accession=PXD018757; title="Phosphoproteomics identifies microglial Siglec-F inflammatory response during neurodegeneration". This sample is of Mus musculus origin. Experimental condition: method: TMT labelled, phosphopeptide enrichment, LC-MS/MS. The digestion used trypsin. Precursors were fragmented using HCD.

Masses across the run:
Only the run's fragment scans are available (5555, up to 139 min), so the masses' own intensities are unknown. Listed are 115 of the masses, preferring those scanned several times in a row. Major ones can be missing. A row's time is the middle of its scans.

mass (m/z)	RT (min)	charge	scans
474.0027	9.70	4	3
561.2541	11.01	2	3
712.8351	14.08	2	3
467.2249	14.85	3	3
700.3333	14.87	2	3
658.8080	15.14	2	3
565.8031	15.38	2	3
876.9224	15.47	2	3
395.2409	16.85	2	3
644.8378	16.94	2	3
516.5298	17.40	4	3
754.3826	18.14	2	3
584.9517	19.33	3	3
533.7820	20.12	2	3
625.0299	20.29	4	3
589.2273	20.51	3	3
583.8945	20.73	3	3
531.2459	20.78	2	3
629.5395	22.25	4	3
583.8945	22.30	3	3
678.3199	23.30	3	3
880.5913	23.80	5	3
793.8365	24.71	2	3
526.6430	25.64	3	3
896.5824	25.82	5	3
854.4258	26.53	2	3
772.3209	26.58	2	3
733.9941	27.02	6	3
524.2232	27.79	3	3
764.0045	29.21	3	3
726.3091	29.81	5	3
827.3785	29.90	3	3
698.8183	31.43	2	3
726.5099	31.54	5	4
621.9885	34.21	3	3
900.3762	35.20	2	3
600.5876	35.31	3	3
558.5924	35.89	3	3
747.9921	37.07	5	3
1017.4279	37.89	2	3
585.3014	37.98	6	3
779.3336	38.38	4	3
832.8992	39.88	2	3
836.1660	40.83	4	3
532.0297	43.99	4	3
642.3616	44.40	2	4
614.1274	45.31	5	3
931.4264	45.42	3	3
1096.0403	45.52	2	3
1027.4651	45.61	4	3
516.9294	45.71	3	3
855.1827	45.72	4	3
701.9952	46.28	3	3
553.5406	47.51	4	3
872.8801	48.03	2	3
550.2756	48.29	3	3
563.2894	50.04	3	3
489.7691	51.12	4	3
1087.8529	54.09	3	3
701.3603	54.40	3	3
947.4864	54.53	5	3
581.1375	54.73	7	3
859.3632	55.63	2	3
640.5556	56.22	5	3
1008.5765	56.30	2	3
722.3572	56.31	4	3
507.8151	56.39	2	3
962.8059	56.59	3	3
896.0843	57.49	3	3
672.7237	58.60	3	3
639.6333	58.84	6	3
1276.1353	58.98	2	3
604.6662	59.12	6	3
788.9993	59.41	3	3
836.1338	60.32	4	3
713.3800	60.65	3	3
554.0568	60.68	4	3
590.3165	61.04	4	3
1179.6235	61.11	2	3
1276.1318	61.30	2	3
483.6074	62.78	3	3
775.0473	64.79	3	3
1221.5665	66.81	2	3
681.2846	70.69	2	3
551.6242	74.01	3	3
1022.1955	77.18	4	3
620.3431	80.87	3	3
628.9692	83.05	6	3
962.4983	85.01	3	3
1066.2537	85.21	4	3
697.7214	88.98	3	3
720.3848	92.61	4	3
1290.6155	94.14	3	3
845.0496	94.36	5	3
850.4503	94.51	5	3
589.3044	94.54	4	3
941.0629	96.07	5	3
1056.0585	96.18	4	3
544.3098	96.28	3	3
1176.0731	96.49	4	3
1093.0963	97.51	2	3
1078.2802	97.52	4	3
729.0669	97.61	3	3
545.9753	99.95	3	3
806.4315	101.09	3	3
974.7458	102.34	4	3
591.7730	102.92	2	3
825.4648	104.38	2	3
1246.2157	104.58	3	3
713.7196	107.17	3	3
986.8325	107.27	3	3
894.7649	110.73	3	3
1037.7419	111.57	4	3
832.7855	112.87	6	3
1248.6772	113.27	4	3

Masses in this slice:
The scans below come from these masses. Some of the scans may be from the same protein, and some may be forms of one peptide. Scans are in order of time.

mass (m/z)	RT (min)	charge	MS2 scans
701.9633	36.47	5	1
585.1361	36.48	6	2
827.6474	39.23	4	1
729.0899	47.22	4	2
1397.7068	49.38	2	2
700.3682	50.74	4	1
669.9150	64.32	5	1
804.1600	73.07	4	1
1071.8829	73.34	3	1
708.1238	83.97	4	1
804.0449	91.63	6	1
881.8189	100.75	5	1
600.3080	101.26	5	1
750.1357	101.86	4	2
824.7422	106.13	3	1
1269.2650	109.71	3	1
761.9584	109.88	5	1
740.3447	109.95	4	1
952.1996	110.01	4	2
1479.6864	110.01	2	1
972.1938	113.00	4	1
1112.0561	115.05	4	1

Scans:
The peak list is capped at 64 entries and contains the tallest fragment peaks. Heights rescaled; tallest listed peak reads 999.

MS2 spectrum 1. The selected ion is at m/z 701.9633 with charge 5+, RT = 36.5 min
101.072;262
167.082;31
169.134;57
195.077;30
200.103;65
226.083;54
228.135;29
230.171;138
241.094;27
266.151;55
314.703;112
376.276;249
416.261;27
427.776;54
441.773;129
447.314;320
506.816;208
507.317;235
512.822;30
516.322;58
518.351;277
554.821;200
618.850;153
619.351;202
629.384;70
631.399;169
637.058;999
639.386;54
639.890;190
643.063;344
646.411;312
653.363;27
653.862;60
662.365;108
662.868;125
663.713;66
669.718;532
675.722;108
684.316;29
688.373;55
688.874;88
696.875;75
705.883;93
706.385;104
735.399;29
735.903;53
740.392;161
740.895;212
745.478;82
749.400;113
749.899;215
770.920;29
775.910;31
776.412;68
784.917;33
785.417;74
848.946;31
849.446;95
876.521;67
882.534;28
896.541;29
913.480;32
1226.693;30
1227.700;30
Fragment annotation: 376.276 -> y1 +K[+229.1629], 447.314 -> y2 +A, 518.351 -> y3 +A, 646.411 -> y4 +Q, 745.478 -> y5 +V, 882.534 -> b6, 441.773 -> b6++, 554.821 -> b8++ +PE, 618.850 -> b9++ +Q, 662.365 -> b10++ +S, 705.883 -> b11++ +S, 749.400 -> b12++ +S, 784.917 -> b13++ +A, 848.946 -> b14++ +Q, 629.384 -> y4-NH3, 512.822 -> y8-H3PO4++, 1226.693 -> y10-H3PO4, 653.363 -> b10-H2O++, 696.875 -> b11-H2O++, 740.392 -> b12-H2O++, 775.910 -> b13-H2O++, 101.072 -> immonium Q, 230.171 -> whole tag, 619.351 -> b9++ 13C, 662.868 -> b10++ 13C, 706.385 -> b11++ 13C, 740.895 -> b12-H2O++ 13C, 1227.700 -> y10-H3PO4 13C
Best candidate: [+229.1629]-ARPSQLPEQSSSAQQNGSVSDIS[+79.9663]PVQAAK[+229.1629] (high); else [+229.1629]-ARPSQLPEQSSSAQQNGSVS[+79.9663]DISPVQAAK[+229.1629] (very low)
The doubt is over which residue is modified.

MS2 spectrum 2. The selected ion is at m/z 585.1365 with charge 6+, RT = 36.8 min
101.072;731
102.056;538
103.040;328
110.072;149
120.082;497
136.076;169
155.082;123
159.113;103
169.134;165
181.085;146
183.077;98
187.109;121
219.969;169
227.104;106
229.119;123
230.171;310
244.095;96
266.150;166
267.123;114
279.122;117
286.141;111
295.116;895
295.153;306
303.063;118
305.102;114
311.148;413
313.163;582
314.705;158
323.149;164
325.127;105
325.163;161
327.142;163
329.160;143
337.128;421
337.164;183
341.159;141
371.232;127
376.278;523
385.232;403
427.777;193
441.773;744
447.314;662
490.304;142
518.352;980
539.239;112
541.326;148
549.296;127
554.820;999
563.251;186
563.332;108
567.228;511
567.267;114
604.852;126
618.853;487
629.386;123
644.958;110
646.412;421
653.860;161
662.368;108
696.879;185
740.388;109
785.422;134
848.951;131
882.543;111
The same neutral mass as scan 1, in a different charge state and at about the same time. Recurring here: scan 1's b8++, b9++, b10++, b14++, y1, y2, y3 and y4.
Fragment annotation: 376.278 -> y1 +K[+229.1629], 447.314 -> y2 +A, 518.352 -> y3 +A, 646.412 -> y4 +Q, 385.232 -> b5++, 882.543 -> b6 +L, 441.773 -> b6++, 490.304 -> b7++ +P, 554.820 -> b8++ +E, 618.853 -> b9++ +Q, 662.368 -> b10++ +S, 848.951 -> b14++, 629.386 -> y4-NH3, 653.860 -> b10-NH3++, 696.879 -> b11-H2O++, 740.388 -> b12-H2O++, 101.072 -> immonium Q, 102.056 -> immonium E, 230.171 -> whole tag
Best candidate: [+229.1629]-ARPSQLPEQSSSAQQNGSVSDIS[+79.9663]PVQAAK[+229.1629] (low); else [+229.1629]-ARPSQLPEQSSSAQQNGS[+79.9663]VSDISPVQAAK[+229.1629] (very low); else [+229.1629]-ARPSQLPEQSSSAQQNGSVS[+79.9663]DISPVQAAK[+229.1629] (very low); else [+229.1629]-ARPSQLPEQSS[+79.9663]SAQQNGSVSDISPVQAAK[+229.1629] (very low)
The doubt is over which residue is modified.

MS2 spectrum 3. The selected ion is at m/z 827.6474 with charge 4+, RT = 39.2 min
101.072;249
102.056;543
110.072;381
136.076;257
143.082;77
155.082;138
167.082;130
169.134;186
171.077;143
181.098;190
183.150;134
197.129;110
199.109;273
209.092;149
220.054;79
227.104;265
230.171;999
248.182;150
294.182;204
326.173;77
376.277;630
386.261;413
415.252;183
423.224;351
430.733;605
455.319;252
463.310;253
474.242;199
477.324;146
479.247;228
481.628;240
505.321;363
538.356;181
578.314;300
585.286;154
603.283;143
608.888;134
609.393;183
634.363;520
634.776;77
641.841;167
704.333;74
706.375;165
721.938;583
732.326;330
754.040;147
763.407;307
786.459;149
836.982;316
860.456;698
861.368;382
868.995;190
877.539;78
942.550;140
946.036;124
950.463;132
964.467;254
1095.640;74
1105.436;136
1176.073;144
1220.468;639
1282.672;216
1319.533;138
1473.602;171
Fragment annotation: 376.277 -> y1 +K[+229.1629], 505.321 -> y2 +E, 634.363 -> y3 +E, 763.407 -> y4 +E, 860.456 -> y5 +P, 430.733 -> y5++, 1282.672 -> y9, 641.841 -> y9++, 868.995 -> y11++ +PK[+229.1629], 474.242 -> b2 +[+229.1629]-ED, 603.283 -> b3 +E, 732.326 -> b4 +E, 861.368 -> b5 +E, 1105.436 -> b7 +ED, 1220.468 -> b8 +D, 1319.533 -> b9 +V, 946.036 -> y13-H3PO4++, 1473.602 -> b11-H3PO4, 964.467 -> b13-H3PO4++, 704.333 -> a4, 294.182 -> int. PPV, 326.173 -> int. PVE, 423.224 -> int. PPVE, 877.539 -> int. PK[+229.1629]PPVE, 102.056 -> immonium E, 230.171 -> whole tag
Best candidate: [+229.1629]-EDEEEEDDVAT[+79.9663]PK[+229.1629]PPVEPEEEK[+229.1629] (very high)

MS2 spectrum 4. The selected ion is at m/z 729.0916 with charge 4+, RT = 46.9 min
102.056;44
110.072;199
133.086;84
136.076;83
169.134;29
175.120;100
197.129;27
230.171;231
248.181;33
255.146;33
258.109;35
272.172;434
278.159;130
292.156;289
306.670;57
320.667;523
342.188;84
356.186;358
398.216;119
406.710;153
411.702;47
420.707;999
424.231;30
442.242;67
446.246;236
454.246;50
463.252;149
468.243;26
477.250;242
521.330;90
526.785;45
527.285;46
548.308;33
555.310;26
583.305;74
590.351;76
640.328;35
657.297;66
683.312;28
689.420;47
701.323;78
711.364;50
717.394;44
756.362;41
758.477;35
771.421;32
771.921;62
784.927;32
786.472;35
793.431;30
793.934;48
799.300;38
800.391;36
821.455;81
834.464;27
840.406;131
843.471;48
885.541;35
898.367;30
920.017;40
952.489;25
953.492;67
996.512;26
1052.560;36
Fragment annotation: nothing assigned
Best candidate: unassigned

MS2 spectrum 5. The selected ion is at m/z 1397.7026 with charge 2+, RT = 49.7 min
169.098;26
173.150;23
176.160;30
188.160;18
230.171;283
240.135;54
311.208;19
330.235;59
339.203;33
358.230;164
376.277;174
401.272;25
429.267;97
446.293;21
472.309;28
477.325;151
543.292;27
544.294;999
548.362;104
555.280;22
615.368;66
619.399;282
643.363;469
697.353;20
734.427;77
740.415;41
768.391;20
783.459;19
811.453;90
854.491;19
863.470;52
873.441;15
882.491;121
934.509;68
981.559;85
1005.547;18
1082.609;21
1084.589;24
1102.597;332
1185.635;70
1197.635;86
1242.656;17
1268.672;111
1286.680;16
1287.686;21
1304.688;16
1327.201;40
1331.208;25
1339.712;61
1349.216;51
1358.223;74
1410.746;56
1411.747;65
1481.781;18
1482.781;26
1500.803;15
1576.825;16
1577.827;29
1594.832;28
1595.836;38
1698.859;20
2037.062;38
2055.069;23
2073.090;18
Fragment annotation: 376.277 -> y1 +K[+229.1629], 477.325 -> y2 +T, 548.362 -> y3 +A, 619.399 -> y4 +A, 734.427 -> y5 +D, 863.470 -> y6 +E, 934.509 -> y7 +A, 1005.547 -> y8 +A, 1102.597 -> y9 +P, 358.230 -> b1 +[+229.1629]-Q, 429.267 -> b2 +A, 544.294 -> b3 +D, 643.363 -> b4 +V, 740.415 -> b5 +P, 811.453 -> b6 +A, 882.491 -> b7 +A, 981.559 -> b8 +V, 1082.609 -> b9 +T, 1197.635 -> b10 +D, 1268.672 -> b11 +A, 1339.712 -> b12 +A, 1410.746 -> b13 +A, 1084.589 -> y9-H2O, 1185.635 -> y10-H3PO4, 1286.680 -> y11-H3PO4, 1594.832 -> b15-H3PO4, 330.235 -> a1, 401.272 -> a2, 615.368 -> a4, 783.459 -> a6, 854.491 -> a7, 169.098 -> int. PA, 240.135 -> int. PAA, 339.203 -> int. VPAA, 555.280 -> int. PAAVTD, 230.171 -> whole tag, 1287.686 -> y11-H3PO4 13C, 1411.747 -> b13 13C, 1595.836 -> b15-H3PO4 13C
Best candidate: [+229.1629]-QADVPAAVTDAAATT[+79.9663]PAAEDAATK[+229.1629] (high)

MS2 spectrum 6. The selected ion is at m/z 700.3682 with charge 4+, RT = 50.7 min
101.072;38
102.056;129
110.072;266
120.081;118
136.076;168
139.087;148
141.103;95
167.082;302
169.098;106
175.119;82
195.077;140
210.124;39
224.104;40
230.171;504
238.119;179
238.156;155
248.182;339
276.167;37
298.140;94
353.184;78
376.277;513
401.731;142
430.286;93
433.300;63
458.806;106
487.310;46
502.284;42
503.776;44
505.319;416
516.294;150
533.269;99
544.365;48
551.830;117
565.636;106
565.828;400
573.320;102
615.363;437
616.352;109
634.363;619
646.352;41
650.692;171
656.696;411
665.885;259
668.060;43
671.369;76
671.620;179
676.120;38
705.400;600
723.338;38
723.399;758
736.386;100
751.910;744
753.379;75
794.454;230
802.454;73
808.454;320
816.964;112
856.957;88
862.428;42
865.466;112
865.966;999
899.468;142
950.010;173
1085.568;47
Fragment annotation: nothing assigned
Best candidate: unidentified

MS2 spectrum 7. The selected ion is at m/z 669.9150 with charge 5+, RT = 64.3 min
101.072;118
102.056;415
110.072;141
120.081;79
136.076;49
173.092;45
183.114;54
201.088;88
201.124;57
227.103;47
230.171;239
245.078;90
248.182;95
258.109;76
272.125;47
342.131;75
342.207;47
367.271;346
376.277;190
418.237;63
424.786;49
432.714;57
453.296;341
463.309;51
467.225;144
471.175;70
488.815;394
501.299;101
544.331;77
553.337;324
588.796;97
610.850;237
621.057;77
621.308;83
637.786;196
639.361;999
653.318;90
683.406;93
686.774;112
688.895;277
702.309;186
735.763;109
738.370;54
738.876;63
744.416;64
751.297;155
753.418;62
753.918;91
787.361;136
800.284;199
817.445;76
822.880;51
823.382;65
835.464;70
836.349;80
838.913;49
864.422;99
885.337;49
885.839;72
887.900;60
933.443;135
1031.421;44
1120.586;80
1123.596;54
Fragment annotation: 376.277 -> y1 +K[+229.1629], 367.271 -> y2++ +K[+229.1629], 424.786 -> y3++ +D, 453.296 -> y4++ +G, 488.815 -> y5++ +A, 553.337 -> y6++ +E, 610.850 -> y7++ +D, 639.361 -> y8++ +G, 688.895 -> y9++ +V, 753.418 -> y10++ +E, 817.445 -> y12++ +GA, 501.299 -> b2 +[+229.1629]-RD, 735.763 -> b9++, 800.284 -> b10++ +E, 885.337 -> b12++ +LG, 544.331 -> y6-H2O++, 744.416 -> y10-H2O++, 683.406 -> b4-H3PO4, 342.207 -> b4-H3PO4++, 864.422 -> b5-H3PO4, 432.714 -> b5-H3PO4++, 1031.421 -> b6-H3PO4, 686.774 -> b9-H3PO4++, 751.297 -> b10-H3PO4++, 836.349 -> b12-H3PO4++, 173.092 -> int. AE-CO, 201.088 -> int. AE, 227.103 -> int. PE, 245.078 -> int. ED, 258.109 -> int. GAE, 272.125 -> int. VGD, 342.131 -> int. PED, 471.175 -> int. PEDE, 102.056 -> immonium E, 230.171 -> whole tag, 753.918 -> y10++ 13C, 885.839 -> b12++ 13C
Best candidate: [+229.1629]-RDS[+79.9663]LT[+79.9663]S[+79.9663]PEDELGAEVGDEAGDK[+229.1629]K[+229.1629] (high)

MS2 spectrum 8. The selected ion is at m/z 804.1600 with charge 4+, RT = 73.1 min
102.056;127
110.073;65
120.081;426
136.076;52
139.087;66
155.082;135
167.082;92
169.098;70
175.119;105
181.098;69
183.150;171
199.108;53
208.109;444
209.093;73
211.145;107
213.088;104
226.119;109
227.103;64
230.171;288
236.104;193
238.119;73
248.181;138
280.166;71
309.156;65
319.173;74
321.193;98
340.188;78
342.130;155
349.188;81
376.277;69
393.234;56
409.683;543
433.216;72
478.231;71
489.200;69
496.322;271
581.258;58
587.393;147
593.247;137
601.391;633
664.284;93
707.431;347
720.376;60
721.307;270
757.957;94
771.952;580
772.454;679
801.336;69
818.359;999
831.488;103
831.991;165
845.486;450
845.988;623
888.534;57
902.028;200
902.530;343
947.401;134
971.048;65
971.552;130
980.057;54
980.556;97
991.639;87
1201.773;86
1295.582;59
Fragment annotation: 175.119 -> y1 +R, 319.173 -> y3 +GS, 433.216 -> y4 +N, 593.247 -> y5 +C[+57.0215], 664.284 -> y6 +A, 721.307 -> y7 +G, 818.359 -> y8 +P, 409.683 -> y8++, 947.401 -> y9 +E, 393.234 -> b1 +[+229.1629]-Y, 991.639 -> b4 +IK[+229.1629]Q, 496.322 -> b4++, 1201.773 -> b6 +PL, 601.391 -> b6++, 707.431 -> b8++ +PD, 771.952 -> b9++ +E, 845.486 -> b10++ +F, 902.028 -> b11++ +L, 208.109 -> y4-H2O++, 801.336 -> y8-NH3, 980.057 -> b13-H3PO4++, 155.082 -> int. PG, 183.150 -> int. PL-CO, 199.108 -> int. EP-CO, 209.093 -> int. EP-H2O, 211.145 -> int. PL, 213.088 -> int. PD, 226.119 -> int. QP, 227.103 -> int. EP, 340.188 -> int. PLE, 342.130 -> int. PDE, 489.200 -> int. PDEF, 102.056 -> immonium E, 120.081 -> immonium F, 136.076 -> immonium Y, 230.171 -> whole tag, 772.454 -> b9++ 13C, 845.988 -> b10++ 13C, 902.530 -> b11++ 13C, 980.556 -> b13-H3PO4++ 13C
Best candidate: [+229.1629]-YIK[+229.1629]QPLPDEFLSS[+79.9663]PLEPGAC[+57.0215]NGSR (moderate); else [+229.1629]-YIK[+229.1629]QPLPDEFLS[+79.9663]SPLEPGAC[+57.0215]NGSR (very low)
The doubt is over which residue is modified.

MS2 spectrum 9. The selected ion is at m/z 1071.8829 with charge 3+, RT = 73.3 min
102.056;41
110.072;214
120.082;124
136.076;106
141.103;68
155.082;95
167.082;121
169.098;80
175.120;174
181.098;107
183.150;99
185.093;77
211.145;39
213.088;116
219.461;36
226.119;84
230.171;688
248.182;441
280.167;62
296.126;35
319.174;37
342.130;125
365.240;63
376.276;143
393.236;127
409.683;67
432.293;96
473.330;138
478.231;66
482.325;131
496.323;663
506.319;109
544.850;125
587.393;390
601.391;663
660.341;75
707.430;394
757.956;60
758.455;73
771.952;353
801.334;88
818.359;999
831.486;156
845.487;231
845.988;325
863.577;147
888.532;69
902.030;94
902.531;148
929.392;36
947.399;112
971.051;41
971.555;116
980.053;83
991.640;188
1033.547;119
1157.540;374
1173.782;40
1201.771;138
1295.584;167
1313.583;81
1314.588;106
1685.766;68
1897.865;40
Fragment annotation: 175.120 -> y1 +R, 319.174 -> y3 +GS, 818.359 -> y8, 409.683 -> y8++, 947.399 -> y9 +E, 1157.540 -> y11 +PL, 393.236 -> b1 +[+229.1629]-Y, 506.319 -> b2 +I, 863.577 -> b3 +K[+229.1629], 432.293 -> b3++, 991.640 -> b4 +Q, 496.323 -> b4++, 544.850 -> b5++ +P, 1201.771 -> b6 +L, 601.391 -> b6++, 707.430 -> b8++ +PD, 771.952 -> b9++ +E, 845.487 -> b10++ +F, 902.030 -> b11++ +L, 801.334 -> y8-NH3, 929.392 -> y9-H2O, 1313.583 -> y13-H3PO4, 980.053 -> b13-H3PO4++, 365.240 -> a1, 1173.782 -> a6, 155.082 -> int. PG, 183.150 -> int. PL-CO, 185.093 -> int. PD-CO, 211.145 -> int. PL, 213.088 -> int. PD, 226.119 -> int. QP, 342.130 -> int. PDE, 102.056 -> immonium E, 120.082 -> immonium F, 136.076 -> immonium Y, 230.171 -> whole tag, 845.988 -> b10++ 13C, 902.531 -> b11++ 13C, 1314.588 -> y13-H3PO4 13C
Best candidate: [+229.1629]-YIK[+229.1629]QPLPDEFLSS[+79.9663]PLEPGAC[+57.0215]NGSR (high); else [+229.1629]-YIK[+229.1629]QPLPDEFLS[+79.9663]SPLEPGAC[+57.0215]NGSR (very low)
The doubt is over which residue is modified.

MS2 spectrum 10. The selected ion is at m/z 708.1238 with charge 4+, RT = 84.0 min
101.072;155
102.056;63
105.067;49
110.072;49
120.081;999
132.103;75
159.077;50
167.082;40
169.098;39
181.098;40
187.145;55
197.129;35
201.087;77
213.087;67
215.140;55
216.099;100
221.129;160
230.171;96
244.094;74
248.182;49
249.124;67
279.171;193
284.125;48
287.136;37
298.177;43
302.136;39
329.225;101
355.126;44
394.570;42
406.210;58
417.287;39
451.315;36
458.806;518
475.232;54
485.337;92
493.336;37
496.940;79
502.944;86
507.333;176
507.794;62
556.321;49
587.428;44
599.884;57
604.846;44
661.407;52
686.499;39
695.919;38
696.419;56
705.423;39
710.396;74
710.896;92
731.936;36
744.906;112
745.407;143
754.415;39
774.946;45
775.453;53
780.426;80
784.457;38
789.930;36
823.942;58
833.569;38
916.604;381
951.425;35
Fragment annotation: 132.103 -> y1 +I, 279.171 -> y2 +F, 587.428 -> b1 +[+229.1629]-K[+229.1629], 686.499 -> b2 +V, 833.569 -> b3 +F, 417.287 -> b3++, 507.794 -> b4++ +T[+79.9663], 556.321 -> b5++ +P, 604.846 -> b6++ +P, 710.396 -> b8++ +PN, 916.604 -> b4-H3PO4, 458.806 -> b4-H3PO4++, 507.333 -> b5-H3PO4++, 661.407 -> b8-H3PO4++, 744.906 -> b9-H2O++, 780.426 -> b10-H2O++, 823.942 -> b11-H2O++, 159.077 -> int. SA, 187.145 -> int. TL-CO, 197.129 -> int. TL-H2O, 201.087 -> int. AE, 215.140 -> int. TL, 216.099 -> int. SQ, 221.129 -> int. TF-CO, 244.094 -> int. AGD, 249.124 -> int. TF, 284.125 -> int. AET-H2O, 287.136 -> int. ASQ, 302.136 -> int. AET, 406.210 -> int. PPPN, 101.072 -> immonium Q, 102.056 -> immonium E, 120.081 -> immonium F, 230.171 -> whole tag, 710.896 -> b8++ 13C, 745.407 -> b9-H2O++ 13C
Best candidate: [+229.1629]-K[+229.1629]VFT[+79.9663]PPPNSASQAGDAETLTFI (high)

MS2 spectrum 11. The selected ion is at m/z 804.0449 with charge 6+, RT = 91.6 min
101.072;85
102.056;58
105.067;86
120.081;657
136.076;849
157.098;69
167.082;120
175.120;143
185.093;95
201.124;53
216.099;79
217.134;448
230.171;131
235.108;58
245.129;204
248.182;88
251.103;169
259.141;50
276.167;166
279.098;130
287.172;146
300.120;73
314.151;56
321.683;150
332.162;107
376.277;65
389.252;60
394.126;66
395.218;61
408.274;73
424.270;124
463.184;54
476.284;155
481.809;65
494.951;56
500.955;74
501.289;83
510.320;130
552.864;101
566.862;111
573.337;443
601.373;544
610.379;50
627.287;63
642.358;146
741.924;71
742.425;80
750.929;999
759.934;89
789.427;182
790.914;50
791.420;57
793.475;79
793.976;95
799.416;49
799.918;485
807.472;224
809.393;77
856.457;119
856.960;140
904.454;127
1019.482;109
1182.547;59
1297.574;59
Fragment annotation: 175.120 -> y1 +R, 276.167 -> y2 +T, 389.252 -> y3 +I, 476.284 -> y4 +S, 573.337 -> y5 +P, 287.172 -> y5++, 408.274 -> b3++ +[+229.1629]-VK[+229.1629]E, 481.809 -> b4++ +F, 510.320 -> b5++ +G, 566.862 -> b6++ +I, 799.918 -> b10++, 856.457 -> b11++ +I, 259.141 -> y2-NH3, 642.358 -> y6-H3PO4, 321.683 -> y6-H3PO4++, 789.427 -> y7-H3PO4, 395.218 -> y7-H3PO4++, 904.454 -> y8-H3PO4, 1019.482 -> y9-H3PO4, 1182.547 -> y10-H3PO4, 1297.574 -> y11-H3PO4, 601.373 -> b7-H3PO4++, 750.929 -> b10-H3PO4++, 790.914 -> b10-H2O++, 807.472 -> b11-H3PO4++, 157.098 -> int. PS-CO, 167.082 -> int. PS-H2O, 185.093 -> int. PS, 201.124 -> int. LS, 217.134 -> int. PF-CO, 245.129 -> int. PF, 251.103 -> int. SY, 279.098 -> int. YD, 300.120 -> int. PSD, 394.126 -> int. DYD, 463.184 -> int. PSYD, 101.072 -> immonium Q, 102.056 -> immonium E, 120.081 -> immonium F, 136.076 -> immonium Y, 230.171 -> whole tag, 791.420 -> b10-H2O++ 13C, 856.960 -> b11++ 13C
Best candidate: [+229.1629]-VK[+229.1629]EFGIS[+79.9663]PSDIPFS[+79.9663]QGGGSRPDLSPSYDYDDFS[+79.9663]PSITR (low); else [+229.1629]-VK[+229.1629]EFGISPS[+79.9663]DIPFSQGGGSRPDLS[+79.9663]PSYDYDDFS[+79.9663]PSITR (very low)
The doubt is over which residue is modified.

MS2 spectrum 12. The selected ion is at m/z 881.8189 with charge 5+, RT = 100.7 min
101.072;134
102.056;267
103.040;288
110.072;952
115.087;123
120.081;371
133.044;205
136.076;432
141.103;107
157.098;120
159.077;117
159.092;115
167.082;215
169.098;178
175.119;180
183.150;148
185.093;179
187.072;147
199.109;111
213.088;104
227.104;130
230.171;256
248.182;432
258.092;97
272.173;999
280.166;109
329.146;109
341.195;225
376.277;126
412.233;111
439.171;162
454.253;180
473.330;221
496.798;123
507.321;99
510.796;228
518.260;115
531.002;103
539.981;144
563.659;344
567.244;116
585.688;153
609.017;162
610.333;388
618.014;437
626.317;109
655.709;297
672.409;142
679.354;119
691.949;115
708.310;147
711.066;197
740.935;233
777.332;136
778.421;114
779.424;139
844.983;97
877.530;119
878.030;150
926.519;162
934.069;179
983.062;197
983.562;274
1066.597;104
Fragment annotation: 175.119 -> y1 +R, 272.173 -> y2 +P, 439.171 -> y3 +S[+79.9663], 708.310 -> y6 +PTA, 454.253 -> b5++, 510.796 -> b6++ +L, 672.409 -> b9++ +PIL, 740.935 -> b10++ +H, 539.981 -> b11+++ +H, 844.983 -> b12++ +A, 563.659 -> b12+++, 926.519 -> b13++ +Y, 618.014 -> b13+++, 983.062 -> b14++ +L, 655.709 -> b14+++, 341.195 -> y3-H3PO4, 412.233 -> y4-H3PO4, 610.333 -> y6-H3PO4, 777.332 -> y7-H3PO4, 567.244 -> y10-H3PO4++, 691.949 -> b10-H3PO4++, 877.530 -> b13-H3PO4++, 934.069 -> b14-H3PO4++, 1066.597 -> b16-NH3++, 157.098 -> int. GV, 159.077 -> int. AS, 167.082 -> int. PS-H2O, 185.093 -> int. PS, 187.072 -> int. DA, 199.109 -> int. PT, 258.092 -> int. PC[+57.0215], 329.146 -> int. GGVD, 101.072 -> immonium Q, 110.072 -> immonium H, 133.044 -> immonium C(cam), 136.076 -> immonium Y, 230.171 -> whole tag, 878.030 -> b13-H3PO4++ 13C, 983.562 -> b14++ 13C
Best candidate: [+229.1629]-RLS[+79.9663]LQLPILHHAYLPSIGGVDASC[+57.0215]VS[+79.9663]PC[+57.0215]VS[+79.9663]PTAS[+79.9663]PR (moderate); else [+229.1629]-RLS[+79.9663]LQLPILHHAYLPSIGGVDAS[+79.9663]C[+57.0215]VSPC[+57.0215]VS[+79.9663]PTAS[+79.9663]PR (very low); else [+229.1629]-RLS[+79.9663]LQLPILHHAYLPS[+79.9663]IGGVDASC[+57.0215]VSPC[+57.0215]VS[+79.9663]PTAS[+79.9663]PR (very low)
The doubt is over which residue is modified.

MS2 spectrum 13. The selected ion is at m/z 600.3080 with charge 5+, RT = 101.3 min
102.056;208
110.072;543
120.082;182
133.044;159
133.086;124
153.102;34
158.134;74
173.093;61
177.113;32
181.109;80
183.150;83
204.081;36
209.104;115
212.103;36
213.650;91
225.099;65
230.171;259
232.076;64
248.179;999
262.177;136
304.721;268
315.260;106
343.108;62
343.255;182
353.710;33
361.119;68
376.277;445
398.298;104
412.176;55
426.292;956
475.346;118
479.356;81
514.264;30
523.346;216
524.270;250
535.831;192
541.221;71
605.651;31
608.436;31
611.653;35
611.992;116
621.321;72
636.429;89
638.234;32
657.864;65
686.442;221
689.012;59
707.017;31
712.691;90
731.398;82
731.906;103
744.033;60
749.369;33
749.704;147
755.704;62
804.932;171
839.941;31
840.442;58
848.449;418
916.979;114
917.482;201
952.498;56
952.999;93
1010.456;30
Fragment annotation: 376.277 -> y1 +K[+229.1629], 475.346 -> y2 +V, 686.442 -> y4 +PN, 535.831 -> y7++ +LRD, 657.864 -> y9++ +DE, 731.398 -> y10++ +F, 804.932 -> y11++ +F, 848.449 -> y12++ +S, 916.979 -> y13++ +H, 611.653 -> y13+++, 952.498 -> y14++ +A, 343.255 -> b1 +[+229.1629]-L, 524.270 -> b2 +T[+79.9663], 621.321 -> b3 +P, 839.941 -> y12-NH3++, 426.292 -> b2-H3PO4, 523.346 -> b3-H3PO4, 636.429 -> b4-H3PO4, 315.260 -> a1, 181.109 -> int. AH-CO, 204.081 -> int. AC[+57.0215]-CO, 209.104 -> int. AH, 212.103 -> int. PN, 225.099 -> int. HS, 232.076 -> int. AC[+57.0215], 343.108 -> int. EAC[+57.0215]-H2O, 361.119 -> int. EAC[+57.0215], 514.264 -> int. DELR, 102.056 -> immonium E, 110.072 -> immonium H, 120.082 -> immonium F, 133.044 -> immonium C(cam), 230.171 -> whole tag, 731.906 -> y10++ 13C, 840.442 -> y12-NH3++ 13C, 917.482 -> y13++ 13C, 952.999 -> y14++ 13C
Best candidate: [+229.1629]-LT[+79.9663]PLEAC[+57.0215]AHSFFDELRDPNVK[+229.1629] (very high)

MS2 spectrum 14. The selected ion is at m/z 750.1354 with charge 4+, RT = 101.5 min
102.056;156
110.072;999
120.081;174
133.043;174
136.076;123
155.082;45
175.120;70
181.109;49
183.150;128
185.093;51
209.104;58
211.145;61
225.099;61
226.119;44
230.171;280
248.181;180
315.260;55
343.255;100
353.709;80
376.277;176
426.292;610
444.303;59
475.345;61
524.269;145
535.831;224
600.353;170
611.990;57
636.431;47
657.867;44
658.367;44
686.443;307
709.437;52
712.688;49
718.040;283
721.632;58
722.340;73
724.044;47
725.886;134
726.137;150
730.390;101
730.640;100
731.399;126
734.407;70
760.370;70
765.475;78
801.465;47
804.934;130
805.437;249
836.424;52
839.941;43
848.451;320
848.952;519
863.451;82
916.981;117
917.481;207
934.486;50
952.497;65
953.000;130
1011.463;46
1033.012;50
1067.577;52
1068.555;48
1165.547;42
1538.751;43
The same neutral mass as scan 13, in a different charge state and at about the same time. Recurring here: scan 13's y4, y7++, y9++, y10++, y11++, y12++, y13++ and y14++.
Fragment annotation: 376.277 -> y1 +K[+229.1629], 475.345 -> y2 +V, 686.443 -> y4 +PN, 801.465 -> y5 +D, 535.831 -> y7++ +LR, 600.353 -> y8++ +E, 657.867 -> y9++ +D, 731.399 -> y10++ +F, 804.934 -> y11++ +F, 848.451 -> y12++ +S, 916.981 -> y13++ +H, 952.497 -> y14++ +A, 343.255 -> b1 +[+229.1629]-L, 524.269 -> b2 +T[+79.9663], 734.407 -> b4 +PL, 863.451 -> b5 +E, 934.486 -> b6 +A, 1165.547 -> b8 +C[+57.0215]A, 839.941 -> y12-NH3++, 426.292 -> b2-H3PO4, 636.431 -> b4-H3PO4, 765.475 -> b5-H3PO4, 1067.577 -> b8-H3PO4, 315.260 -> a1, 181.109 -> int. AH-CO, 183.150 -> int. PL-CO, 209.104 -> int. AH, 211.145 -> int. PL, 225.099 -> int. HS, 102.056 -> immonium E, 110.072 -> immonium H, 120.081 -> immonium F, 133.043 -> immonium C(cam), 230.171 -> whole tag, 658.367 -> y9++ 13C, 805.437 -> y11++ 13C, 848.952 -> y12++ 13C, 917.481 -> y13++ 13C, 953.000 -> y14++ 13C
Best candidate: [+229.1629]-LT[+79.9663]PLEAC[+57.0215]AHSFFDELRDPNVK[+229.1629] (very high)

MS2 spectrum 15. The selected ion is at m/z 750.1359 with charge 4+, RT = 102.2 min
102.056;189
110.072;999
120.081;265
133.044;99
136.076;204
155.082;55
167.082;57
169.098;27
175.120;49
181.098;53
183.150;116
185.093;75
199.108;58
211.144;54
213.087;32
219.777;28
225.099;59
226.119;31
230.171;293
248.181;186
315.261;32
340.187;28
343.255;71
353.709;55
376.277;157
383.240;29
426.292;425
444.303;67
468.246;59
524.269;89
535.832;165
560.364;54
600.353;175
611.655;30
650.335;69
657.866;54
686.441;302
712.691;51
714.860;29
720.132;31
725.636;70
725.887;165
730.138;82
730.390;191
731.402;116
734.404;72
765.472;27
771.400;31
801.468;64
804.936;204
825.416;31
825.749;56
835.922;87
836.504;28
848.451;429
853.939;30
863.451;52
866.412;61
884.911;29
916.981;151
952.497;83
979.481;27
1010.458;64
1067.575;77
The same precursor as scan 14. Shared peaks include scan 14's y7++, y8++, y9++, y10++, y11++, y12++, y13++ and y14++.
Fragment annotation: 376.277 -> y1 +K[+229.1629], 686.441 -> y4 +PNV, 801.468 -> y5 +D, 535.832 -> y7++ +LR, 600.353 -> y8++ +E, 657.866 -> y9++ +D, 731.402 -> y10++ +F, 804.936 -> y11++ +F, 848.451 -> y12++ +S, 916.981 -> y13++ +H, 611.655 -> y13+++, 952.497 -> y14++ +A, 825.416 -> y19+++, 343.255 -> b1 +[+229.1629]-L, 524.269 -> b2 +T[+79.9663], 734.404 -> b4 +PL, 863.451 -> b5 +E, 426.292 -> b2-H3PO4, 765.472 -> b5-H3PO4, 836.504 -> b6-H3PO4, 1067.575 -> b8-H3PO4, 315.261 -> a1, 725.636 -> precursor-H3PO4++++, 183.150 -> int. PL-CO, 185.093 -> int. DP-CO, 211.144 -> int. PL, 213.087 -> int. DP, 225.099 -> int. HS, 340.187 -> int. PLE, 102.056 -> immonium E, 110.072 -> immonium H, 120.081 -> immonium F, 133.044 -> immonium C(cam), 230.171 -> whole tag, 725.887 -> precursor-H3PO4++++ 13C, 825.749 -> y19+++ 13C
Best candidate: [+229.1629]-LT[+79.9663]PLEAC[+57.0215]AHSFFDELRDPNVK[+229.1629] (very high)

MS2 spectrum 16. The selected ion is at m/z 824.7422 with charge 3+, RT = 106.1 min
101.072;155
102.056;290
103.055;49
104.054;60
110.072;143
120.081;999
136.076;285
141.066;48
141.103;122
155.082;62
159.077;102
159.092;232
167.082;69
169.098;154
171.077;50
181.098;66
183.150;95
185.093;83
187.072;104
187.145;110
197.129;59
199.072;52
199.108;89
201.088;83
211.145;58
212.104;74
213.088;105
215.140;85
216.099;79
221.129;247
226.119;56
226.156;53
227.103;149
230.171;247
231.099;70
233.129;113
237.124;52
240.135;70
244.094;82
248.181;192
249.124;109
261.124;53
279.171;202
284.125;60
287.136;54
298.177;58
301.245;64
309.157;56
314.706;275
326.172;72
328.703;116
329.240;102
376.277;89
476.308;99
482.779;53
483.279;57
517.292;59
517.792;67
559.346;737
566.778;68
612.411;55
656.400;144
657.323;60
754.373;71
Relative to scan 10, the neutral mass is about 357.26 Da lighter. Shared peaks include that scan's y2. Moved by the same mass: scan 10's b2 to 329.240 (b1 here), b3 to 476.308 (b2 here).
Fragment annotation: 279.171 -> y2 +FI, 329.240 -> b1 +[+229.1629]-V, 476.308 -> b2 +F, 657.323 -> b3 +T[+79.9663], 754.373 -> b4 +P, 559.346 -> b3-H3PO4, 656.400 -> b4-H3PO4, 301.245 -> a1, 244.094 -> int. AGD, 287.136 -> int. ASQ, 309.157 -> int. PPN, 101.072 -> immonium Q, 102.056 -> immonium E, 120.081 -> immonium F, 230.171 -> whole tag
Best candidate: [+229.1629]-VFT[+79.9663]PPPNSASQAGDAETLTFI (high)

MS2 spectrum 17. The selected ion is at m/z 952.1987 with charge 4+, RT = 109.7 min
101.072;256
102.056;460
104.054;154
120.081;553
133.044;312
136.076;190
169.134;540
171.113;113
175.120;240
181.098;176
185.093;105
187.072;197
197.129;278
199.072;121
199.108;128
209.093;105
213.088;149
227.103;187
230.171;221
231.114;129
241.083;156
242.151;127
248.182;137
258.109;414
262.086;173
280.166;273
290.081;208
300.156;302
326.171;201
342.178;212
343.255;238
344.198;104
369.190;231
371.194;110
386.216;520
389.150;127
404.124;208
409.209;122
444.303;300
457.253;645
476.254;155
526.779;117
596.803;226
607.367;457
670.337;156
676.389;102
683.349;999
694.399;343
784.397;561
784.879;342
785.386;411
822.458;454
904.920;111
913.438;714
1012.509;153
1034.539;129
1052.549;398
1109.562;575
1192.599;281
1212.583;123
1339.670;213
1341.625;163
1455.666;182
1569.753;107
Fragment annotation: 175.120 -> y1 +R, 386.216 -> y3 +PN, 457.253 -> y4 +A, 683.349 -> y6 +PE, 342.178 -> y6++, 784.397 -> y7 +T, 913.438 -> y8 +E, 1012.509 -> y9 +V, 1109.562 -> y10 +P, 343.255 -> b1 +[+229.1629]-L, 444.303 -> b2 +T, 607.367 -> b3 +Y, 694.399 -> b4 +S, 822.458 -> b5 +Q, 1052.549 -> b7 +ET, 1212.583 -> b8 +C[+57.0215], 1341.625 -> b9 +E, 1455.666 -> b10 +N, 369.190 -> y3-NH3, 1192.599 -> y11-H3PO4, 596.803 -> y11-H3PO4++, 1339.670 -> y12-H3PO4, 670.337 -> y12-H3PO4++, 676.389 -> b4-H2O, 1034.539 -> b7-H2O, 169.134 -> int. PV-CO, 171.113 -> int. LG, 181.098 -> int. TP-H2O, 187.072 -> int. GE, 197.129 -> int. PV, 199.108 -> int. TP, 209.093 -> int. PE-H2O, 227.103 -> int. PE, 242.151 -> int. LQ, 258.109 -> int. QE, 262.086 -> int. TC[+57.0215], 290.081 -> int. C[+57.0215]E, 300.156 -> int. LGE, 326.171 -> int. PVE, 371.194 -> int. LQE, 389.150 -> int. QEM, 404.124 -> int. C[+57.0215]EN, 101.072 -> immonium Q, 102.056 -> immonium E, 104.054 -> immonium M, 120.081 -> immonium F, 133.044 -> immonium C(cam), 136.076 -> immonium Y, 230.171 -> whole tag
Best candidate: [+229.1629]-LTYSQETC[+57.0215]ENLQEMLGELFT[+79.9663]PVETPEAPNR (very high)

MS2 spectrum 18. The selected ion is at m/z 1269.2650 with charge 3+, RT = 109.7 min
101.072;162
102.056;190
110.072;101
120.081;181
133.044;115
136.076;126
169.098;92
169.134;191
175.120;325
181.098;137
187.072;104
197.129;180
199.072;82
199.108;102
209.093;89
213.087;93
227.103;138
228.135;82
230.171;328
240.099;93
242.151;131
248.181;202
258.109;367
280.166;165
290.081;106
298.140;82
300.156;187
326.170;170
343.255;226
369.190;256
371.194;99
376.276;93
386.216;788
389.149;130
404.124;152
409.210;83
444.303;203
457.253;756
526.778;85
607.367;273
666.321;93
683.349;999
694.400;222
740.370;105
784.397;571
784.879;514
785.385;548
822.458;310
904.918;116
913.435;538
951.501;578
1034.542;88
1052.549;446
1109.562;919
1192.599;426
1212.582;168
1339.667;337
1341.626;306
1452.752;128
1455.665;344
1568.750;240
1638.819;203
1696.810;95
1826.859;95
Same neutral mass as scan 17, in a different charge state and at about the same time. Recurring here: that scan's b10, y1, y3, y4, y6, y7, y8 and y10.
Fragment annotation: 175.120 -> y1 +R, 386.216 -> y3 +PN, 457.253 -> y4 +A, 683.349 -> y6 +PE, 784.397 -> y7 +T, 913.435 -> y8 +E, 1109.562 -> y10 +PV, 343.255 -> b1 +[+229.1629]-L, 444.303 -> b2 +T, 607.367 -> b3 +Y, 694.400 -> b4 +S, 822.458 -> b5 +Q, 951.501 -> b6 +E, 1052.549 -> b7 +T, 1212.582 -> b8 +C[+57.0215], 1341.626 -> b9 +E, 1455.665 -> b10 +N, 1568.750 -> b11 +L, 1696.810 -> b12 +Q, 369.190 -> y3-NH3, 666.321 -> y6-NH3, 1192.599 -> y11-H3PO4, 1339.667 -> y12-H3PO4, 1452.752 -> y13-H3PO4, 1638.819 -> y15-H3PO4, 1034.542 -> b7-H2O, 169.098 -> int. AP, 169.134 -> int. PV-CO, 181.098 -> int. TP-H2O, 187.072 -> int. GE, 197.129 -> int. PV, 199.108 -> int. TP, 209.093 -> int. PE-H2O, 227.103 -> int. PE, 228.135 -> int. NL, 240.099 -> int. QE-H2O, 242.151 -> int. LQ, 258.109 -> int. QE, 290.081 -> int. C[+57.0215]E, 298.140 -> int. PEA, 300.156 -> int. LGE, 326.170 -> int. PVE, 371.194 -> int. LQE, 389.149 -> int. QEM, 404.124 -> int. C[+57.0215]EN, 101.072 -> immonium Q, 102.056 -> immonium E, 120.081 -> immonium F, 133.044 -> immonium C(cam), 136.076 -> immonium Y, 230.171 -> whole tag
Best candidate: [+229.1629]-LTYSQETC[+57.0215]ENLQEMLGELFT[+79.9663]PVETPEAPNR (very high)

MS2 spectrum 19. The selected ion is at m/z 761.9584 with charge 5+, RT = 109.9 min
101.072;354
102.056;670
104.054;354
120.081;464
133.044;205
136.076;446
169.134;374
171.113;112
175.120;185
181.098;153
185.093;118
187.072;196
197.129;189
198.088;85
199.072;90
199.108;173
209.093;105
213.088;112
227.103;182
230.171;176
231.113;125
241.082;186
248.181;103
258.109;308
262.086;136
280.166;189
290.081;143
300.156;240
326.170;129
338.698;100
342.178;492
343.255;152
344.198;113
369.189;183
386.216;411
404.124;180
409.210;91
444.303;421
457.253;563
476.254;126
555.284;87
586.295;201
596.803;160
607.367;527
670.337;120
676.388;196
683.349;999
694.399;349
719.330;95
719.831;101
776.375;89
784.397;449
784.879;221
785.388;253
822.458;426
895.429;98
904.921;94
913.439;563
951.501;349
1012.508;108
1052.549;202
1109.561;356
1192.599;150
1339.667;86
Same neutral mass as scan 17, in a different charge state and at about the same time. The peaks in common include scan 17's y3, y4, y6, y6++, y7, y8, y9 and y10.
Fragment annotation: 175.120 -> y1 +R, 386.216 -> y3 +PN, 457.253 -> y4 +A, 586.295 -> y5 +E, 683.349 -> y6 +P, 342.178 -> y6++, 784.397 -> y7 +T, 913.439 -> y8 +E, 1012.508 -> y9 +V, 1109.561 -> y10 +P, 555.284 -> y10++, 719.330 -> y12++ +FT[+79.9663], 343.255 -> b1 +[+229.1629]-L, 444.303 -> b2 +T, 607.367 -> b3 +Y, 694.399 -> b4 +S, 822.458 -> b5 +Q, 951.501 -> b6 +E, 1052.549 -> b7 +T, 369.189 -> y3-NH3, 895.429 -> y8-H2O, 1192.599 -> y11-H3PO4, 596.803 -> y11-H3PO4++, 1339.667 -> y12-H3PO4, 670.337 -> y12-H3PO4++, 676.388 -> b4-H2O, 169.134 -> int. PV-CO, 171.113 -> int. LG, 181.098 -> int. TP-H2O, 187.072 -> int. GE, 197.129 -> int. PV, 199.108 -> int. TP, 209.093 -> int. PE-H2O, 227.103 -> int. PE, 258.109 -> int. QE, 262.086 -> int. TC[+57.0215], 290.081 -> int. C[+57.0215]E, 300.156 -> int. LGE, 326.170 -> int. PVE, 404.124 -> int. C[+57.0215]EN, 101.072 -> immonium Q, 102.056 -> immonium E, 104.054 -> immonium M, 120.081 -> immonium F, 133.044 -> immonium C(cam), 136.076 -> immonium Y, 230.171 -> whole tag, 719.831 -> y12++ 13C
Best candidate: [+229.1629]-LTYSQETC[+57.0215]ENLQEMLGELFT[+79.9663]PVETPEAPNR (very high)

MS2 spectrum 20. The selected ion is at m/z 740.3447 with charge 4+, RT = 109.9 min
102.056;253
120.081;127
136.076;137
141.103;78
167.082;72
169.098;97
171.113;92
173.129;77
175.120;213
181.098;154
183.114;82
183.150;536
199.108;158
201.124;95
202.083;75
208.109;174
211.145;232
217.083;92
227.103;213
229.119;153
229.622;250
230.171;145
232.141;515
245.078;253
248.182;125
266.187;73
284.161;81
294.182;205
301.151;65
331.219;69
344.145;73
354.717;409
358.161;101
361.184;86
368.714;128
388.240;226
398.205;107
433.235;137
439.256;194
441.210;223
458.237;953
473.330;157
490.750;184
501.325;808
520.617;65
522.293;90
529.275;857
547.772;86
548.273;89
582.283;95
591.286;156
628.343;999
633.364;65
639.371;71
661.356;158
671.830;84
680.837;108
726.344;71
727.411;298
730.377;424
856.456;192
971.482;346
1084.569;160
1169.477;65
Fragment annotation: 175.120 -> y1 +R, 232.141 -> y2 +G, 361.184 -> y3 +E, 181.098 -> y3++, 458.237 -> y4 +P, 229.622 -> y4++, 529.275 -> y5 +A, 628.343 -> y6 +V, 727.411 -> y7 +V, 856.456 -> y8 +E, 971.482 -> y9 +D, 1084.569 -> y10 +L, 331.219 -> b1 +[+229.1629]-T, 388.240 -> b2 +G, 501.325 -> b3 +L, 661.356 -> b4 +C[+57.0215], 1169.477 -> b8, 441.210 -> y4-NH3, 730.377 -> b5-H3PO4, 473.330 -> a3, 633.364 -> a4, 141.103 -> int. AP-CO, 169.098 -> int. AP, 171.113 -> int. GL, 173.129 -> int. SL-CO, 183.114 -> int. SL-H2O, 183.150 -> int. PL-CO, 199.108 -> int. PE-CO, 201.124 -> int. SL, 202.083 -> int. NS, 211.145 -> int. PL, 217.083 -> int. ED-CO, 227.103 -> int. PE, 229.119 -> int. LD, 245.078 -> int. ED, 344.145 -> int. DEV, 358.161 -> int. LDE, 439.256 -> int. PLLD, 102.056 -> immonium E, 230.171 -> whole tag
Best candidate: [+229.1629]-TGLC[+57.0215]S[+79.9663]PEDNSLT[+79.9663]PLLDEVVAPEGR (moderate); else [+229.1629]-TGLC[+57.0215]S[+79.9663]PEDNS[+79.9663]LTPLLDEVVAPEGR (very low)
The doubt is over which residue is modified.

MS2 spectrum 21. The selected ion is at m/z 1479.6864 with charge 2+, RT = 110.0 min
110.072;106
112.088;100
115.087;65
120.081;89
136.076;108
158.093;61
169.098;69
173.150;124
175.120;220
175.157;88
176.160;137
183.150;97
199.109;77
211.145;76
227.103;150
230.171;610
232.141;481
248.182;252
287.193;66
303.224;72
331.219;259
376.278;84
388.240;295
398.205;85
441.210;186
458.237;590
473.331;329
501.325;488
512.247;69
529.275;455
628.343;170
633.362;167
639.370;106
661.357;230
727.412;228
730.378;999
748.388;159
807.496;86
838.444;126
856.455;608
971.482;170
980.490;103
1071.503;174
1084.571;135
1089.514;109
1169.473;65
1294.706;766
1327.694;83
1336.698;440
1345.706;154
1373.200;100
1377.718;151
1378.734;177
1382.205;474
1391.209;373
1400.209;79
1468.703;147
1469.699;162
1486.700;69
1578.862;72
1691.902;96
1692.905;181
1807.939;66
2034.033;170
Fragment annotation: 175.120 -> y1 +R, 232.141 -> y2 +G, 458.237 -> y4 +PE, 529.275 -> y5 +A, 628.343 -> y6 +V, 727.412 -> y7 +V, 856.455 -> y8 +E, 971.482 -> y9 +D, 1084.571 -> y10 +L, 1294.706 -> y12 +PL, 331.219 -> b1 +[+229.1629]-T, 388.240 -> b2 +G, 501.325 -> b3 +L, 661.357 -> b4 +C[+57.0215], 1169.473 -> b8, 158.093 -> y1-NH3, 441.210 -> y4-NH3, 512.247 -> y5-NH3, 838.444 -> y8-H2O, 1691.902 -> y16-H3PO4, 730.378 -> b5-H3PO4, 1071.503 -> b8-H3PO4, 303.224 -> a1, 473.331 -> a3, 633.362 -> a4, 169.098 -> int. AP, 183.150 -> int. PL-CO, 199.109 -> int. PE-CO, 211.145 -> int. PL, 227.103 -> int. PE, 112.088 -> immonium R-NH3, 230.171 -> whole tag, 1692.905 -> y16-H3PO4 13C
Best candidate: [+229.1629]-TGLC[+57.0215]S[+79.9663]PEDNSLT[+79.9663]PLLDEVVAPEGR (moderate); else [+229.1629]-TGLC[+57.0215]S[+79.9663]PEDNS[+79.9663]LTPLLDEVVAPEGR (very low); else [+229.1629]-TGLC[+57.0215]SPEDNS[+79.9663]LT[+79.9663]PLLDEVVAPEGR (very low)
The doubt is over which residue is modified.

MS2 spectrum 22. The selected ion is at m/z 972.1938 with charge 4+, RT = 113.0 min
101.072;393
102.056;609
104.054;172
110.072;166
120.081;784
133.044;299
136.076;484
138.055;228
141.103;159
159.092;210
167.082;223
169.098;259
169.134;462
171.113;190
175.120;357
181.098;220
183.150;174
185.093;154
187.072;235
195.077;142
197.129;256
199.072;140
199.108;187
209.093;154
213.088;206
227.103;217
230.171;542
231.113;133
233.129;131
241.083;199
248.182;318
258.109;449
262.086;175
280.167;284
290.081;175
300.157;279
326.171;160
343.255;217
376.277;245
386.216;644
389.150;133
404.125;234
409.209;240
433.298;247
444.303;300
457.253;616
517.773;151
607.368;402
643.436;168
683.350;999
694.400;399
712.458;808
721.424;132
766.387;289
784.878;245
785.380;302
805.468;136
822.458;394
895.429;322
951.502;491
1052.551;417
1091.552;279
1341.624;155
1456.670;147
Compared with scan 18, the neutral mass is about 79.97 Da heavier. Recurring here: that scan's b5, b6, b7, b9, y1, y3, y4 and y6.
Fragment annotation: 175.120 -> y1 +R, 386.216 -> y3 +PN, 457.253 -> y4 +A, 683.350 -> y6 +PE, 343.255 -> b1 +[+229.1629]-L, 444.303 -> b2 +T, 607.368 -> b3 +Y, 694.400 -> b4 +S, 822.458 -> b5 +Q, 951.502 -> b6 +E, 1052.551 -> b7 +T, 1341.624 -> b9 +C[+57.0215]E, 766.387 -> y7-H3PO4, 895.429 -> y8-H3PO4, 1091.552 -> y10-H3PO4, 141.103 -> int. AP-CO, 169.098 -> int. AP, 169.134 -> int. PV-CO, 171.113 -> int. LG, 187.072 -> int. GE, 197.129 -> int. PV, 199.108 -> int. PE-CO, 209.093 -> int. PE-H2O, 227.103 -> int. PE, 258.109 -> int. QE, 262.086 -> int. TC[+57.0215], 290.081 -> int. C[+57.0215]E, 300.157 -> int. LGE, 326.171 -> int. PVE, 389.150 -> int. QEM, 404.125 -> int. C[+57.0215]EN, 101.072 -> immonium Q, 102.056 -> immonium E, 104.054 -> immonium M, 120.081 -> immonium F, 133.044 -> immonium C(cam), 136.076 -> immonium Y, 230.171 -> whole tag
Best candidate: [+229.1629]-LTYSQETC[+57.0215]ENLQEMLGELFT[+79.9663]PVET[+79.9663]PEAPNR (very high)

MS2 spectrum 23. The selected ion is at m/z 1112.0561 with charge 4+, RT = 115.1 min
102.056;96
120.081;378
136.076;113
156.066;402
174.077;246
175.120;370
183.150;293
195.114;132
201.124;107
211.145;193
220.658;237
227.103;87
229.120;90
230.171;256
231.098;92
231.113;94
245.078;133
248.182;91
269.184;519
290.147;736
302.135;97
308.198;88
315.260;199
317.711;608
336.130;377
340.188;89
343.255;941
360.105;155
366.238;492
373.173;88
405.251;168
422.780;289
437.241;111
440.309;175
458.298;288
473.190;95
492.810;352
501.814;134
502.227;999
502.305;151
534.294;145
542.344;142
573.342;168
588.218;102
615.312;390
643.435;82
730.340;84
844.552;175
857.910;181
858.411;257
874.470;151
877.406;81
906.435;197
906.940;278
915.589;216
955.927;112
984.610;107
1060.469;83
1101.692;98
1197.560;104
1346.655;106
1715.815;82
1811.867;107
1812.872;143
Fragment annotation: 175.120 -> y1 +R, 290.147 -> y2 +D, 502.227 -> y4 +PD, 615.312 -> y5 +I, 730.340 -> y6 +D, 877.406 -> y7 +F, 343.255 -> b1 +[+229.1629]-I, 440.309 -> b2 +P, 844.552 -> b6, 915.589 -> b7 +A, 1101.692 -> b9 +SV, 1060.469 -> y9-H3PO4, 857.910 -> y15-H3PO4++, 1811.867 -> y16-H3PO4, 906.435 -> y16-H3PO4++, 984.610 -> b8-H2O, 315.260 -> a1, 302.135 -> int. SVD, 308.198 -> int. PPL, 340.188 -> int. EPL, 360.105 -> int. DED, 373.173 -> int. ASVD, 405.251 -> int. PPPL, 437.241 -> int. EPLP, 473.190 -> int. DLDE, 502.305 -> int. PPPPL, 534.294 -> int. PPPLE, 573.342 -> int. PPPPLA, 102.056 -> immonium E, 120.081 -> immonium F, 230.171 -> whole tag, 858.411 -> y15-H3PO4++ 13C, 906.940 -> y16-H3PO4++ 13C, 1812.872 -> y16-H3PO4 13C
Best candidate: [+229.1629]-IPPPPLASVDLDEDFLFTEPLPPPLEFANS[+79.9663]FDIPDDR (high)

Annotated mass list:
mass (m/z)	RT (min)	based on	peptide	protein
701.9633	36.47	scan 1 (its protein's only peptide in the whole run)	[+229.1629]-ARPSQLPEQSSSAQQNGSVSDIS[+79.9663]PVQAAK[+229.1629] (site uncertain)	Kif2a (or a close relative) (rests on one peptide)
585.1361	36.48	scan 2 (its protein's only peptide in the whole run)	[+229.1629]-ARPSQLPEQSSSAQQNGSVSDIS[+79.9663]PVQAAK[+229.1629] (site uncertain)	Kif2a (or a close relative) (rests on one peptide)
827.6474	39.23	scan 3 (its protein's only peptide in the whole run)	[+229.1629]-EDEEEEDDVAT[+79.9663]PK[+229.1629]PPVEPEEEK[+229.1629]	Dync1i2 (rests on one peptide)
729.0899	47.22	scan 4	no label	-
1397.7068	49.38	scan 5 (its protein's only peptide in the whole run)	[+229.1629]-QADVPAAVTDAAATT[+79.9663]PAAEDAATK[+229.1629]	Gap43 (rests on one peptide)
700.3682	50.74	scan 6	no label	-
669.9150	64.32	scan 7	[+229.1629]-RDS[+79.9663]LT[+79.9663]S[+79.9663]PEDELGAEVGDEAGDK[+229.1629]K[+229.1629]	Fam171a2
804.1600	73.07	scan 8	[+229.1629]-YIK[+229.1629]QPLPDEFLSS[+79.9663]PLEPGAC[+57.0215]NGSR (site uncertain)	Usp4
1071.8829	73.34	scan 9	[+229.1629]-YIK[+229.1629]QPLPDEFLSS[+79.9663]PLEPGAC[+57.0215]NGSR (site uncertain)	Usp4
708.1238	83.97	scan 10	[+229.1629]-K[+229.1629]VFT[+79.9663]PPPNSASQAGDAETLTFI	Ift46
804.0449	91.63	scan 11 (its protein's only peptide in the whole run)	[+229.1629]-VK[+229.1629]EFGIS[+79.9663]PSDIPFS[+79.9663]QGGGSRPDLSPSYDYDDFS[+79.9663]PSITR (uncertain)	Kif2a, if the peptide is right (rests on one peptide)
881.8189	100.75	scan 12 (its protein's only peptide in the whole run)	[+229.1629]-RLS[+79.9663]LQLPILHHAYLPSIGGVDASC[+57.0215]VS[+79.9663]PC[+57.0215]VS[+79.9663]PTAS[+79.9663]PR (site uncertain)	Gabbr2 (rests on one peptide)
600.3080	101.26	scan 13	[+229.1629]-LT[+79.9663]PLEAC[+57.0215]AHSFFDELRDPNVK[+229.1629]	Gsk3b
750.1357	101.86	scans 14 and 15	[+229.1629]-LT[+79.9663]PLEAC[+57.0215]AHSFFDELRDPNVK[+229.1629]	Gsk3b
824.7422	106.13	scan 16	[+229.1629]-VFT[+79.9663]PPPNSASQAGDAETLTFI	Ift46
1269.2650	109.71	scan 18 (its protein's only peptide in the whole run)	[+229.1629]-LTYSQETC[+57.0215]ENLQEMLGELFT[+79.9663]PVETPEAPNR	Stxbp5 (rests on one peptide)
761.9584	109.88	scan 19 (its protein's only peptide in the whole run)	[+229.1629]-LTYSQETC[+57.0215]ENLQEMLGELFT[+79.9663]PVETPEAPNR	Stxbp5 (rests on one peptide)
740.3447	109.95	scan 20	[+229.1629]-TGLC[+57.0215]S[+79.9663]PEDNSLT[+79.9663]PLLDEVVAPEGR (site uncertain)	Fam171a2
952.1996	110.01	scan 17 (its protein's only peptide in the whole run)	[+229.1629]-LTYSQETC[+57.0215]ENLQEMLGELFT[+79.9663]PVETPEAPNR	Stxbp5 (rests on one peptide)
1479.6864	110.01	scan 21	[+229.1629]-TGLC[+57.0215]S[+79.9663]PEDNSLT[+79.9663]PLLDEVVAPEGR (site uncertain)	Fam171a2
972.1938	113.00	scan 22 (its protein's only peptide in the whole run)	[+229.1629]-LTYSQETC[+57.0215]ENLQEMLGELFT[+79.9663]PVET[+79.9663]PEAPNR	Stxbp5 (rests on one peptide)
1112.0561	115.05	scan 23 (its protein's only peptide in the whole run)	[+229.1629]-IPPPPLASVDLDEDFLFTEPLPPPLEFANS[+79.9663]FDIPDDR	Shank2 (rests on one peptide)

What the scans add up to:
- Scans 7, 20 and 21: 2 peptides of Protein FAM171A2 (Fam171a2, A2A699). These scans cover residues 735-758 and 783-805 of its 822 residues.
- Scans 10 and 16: 2 peptides of Intraflagellar transport protein 46 homolog (Ift46, Q9DB07). These scans cover residues 280-301 of its 301 residues.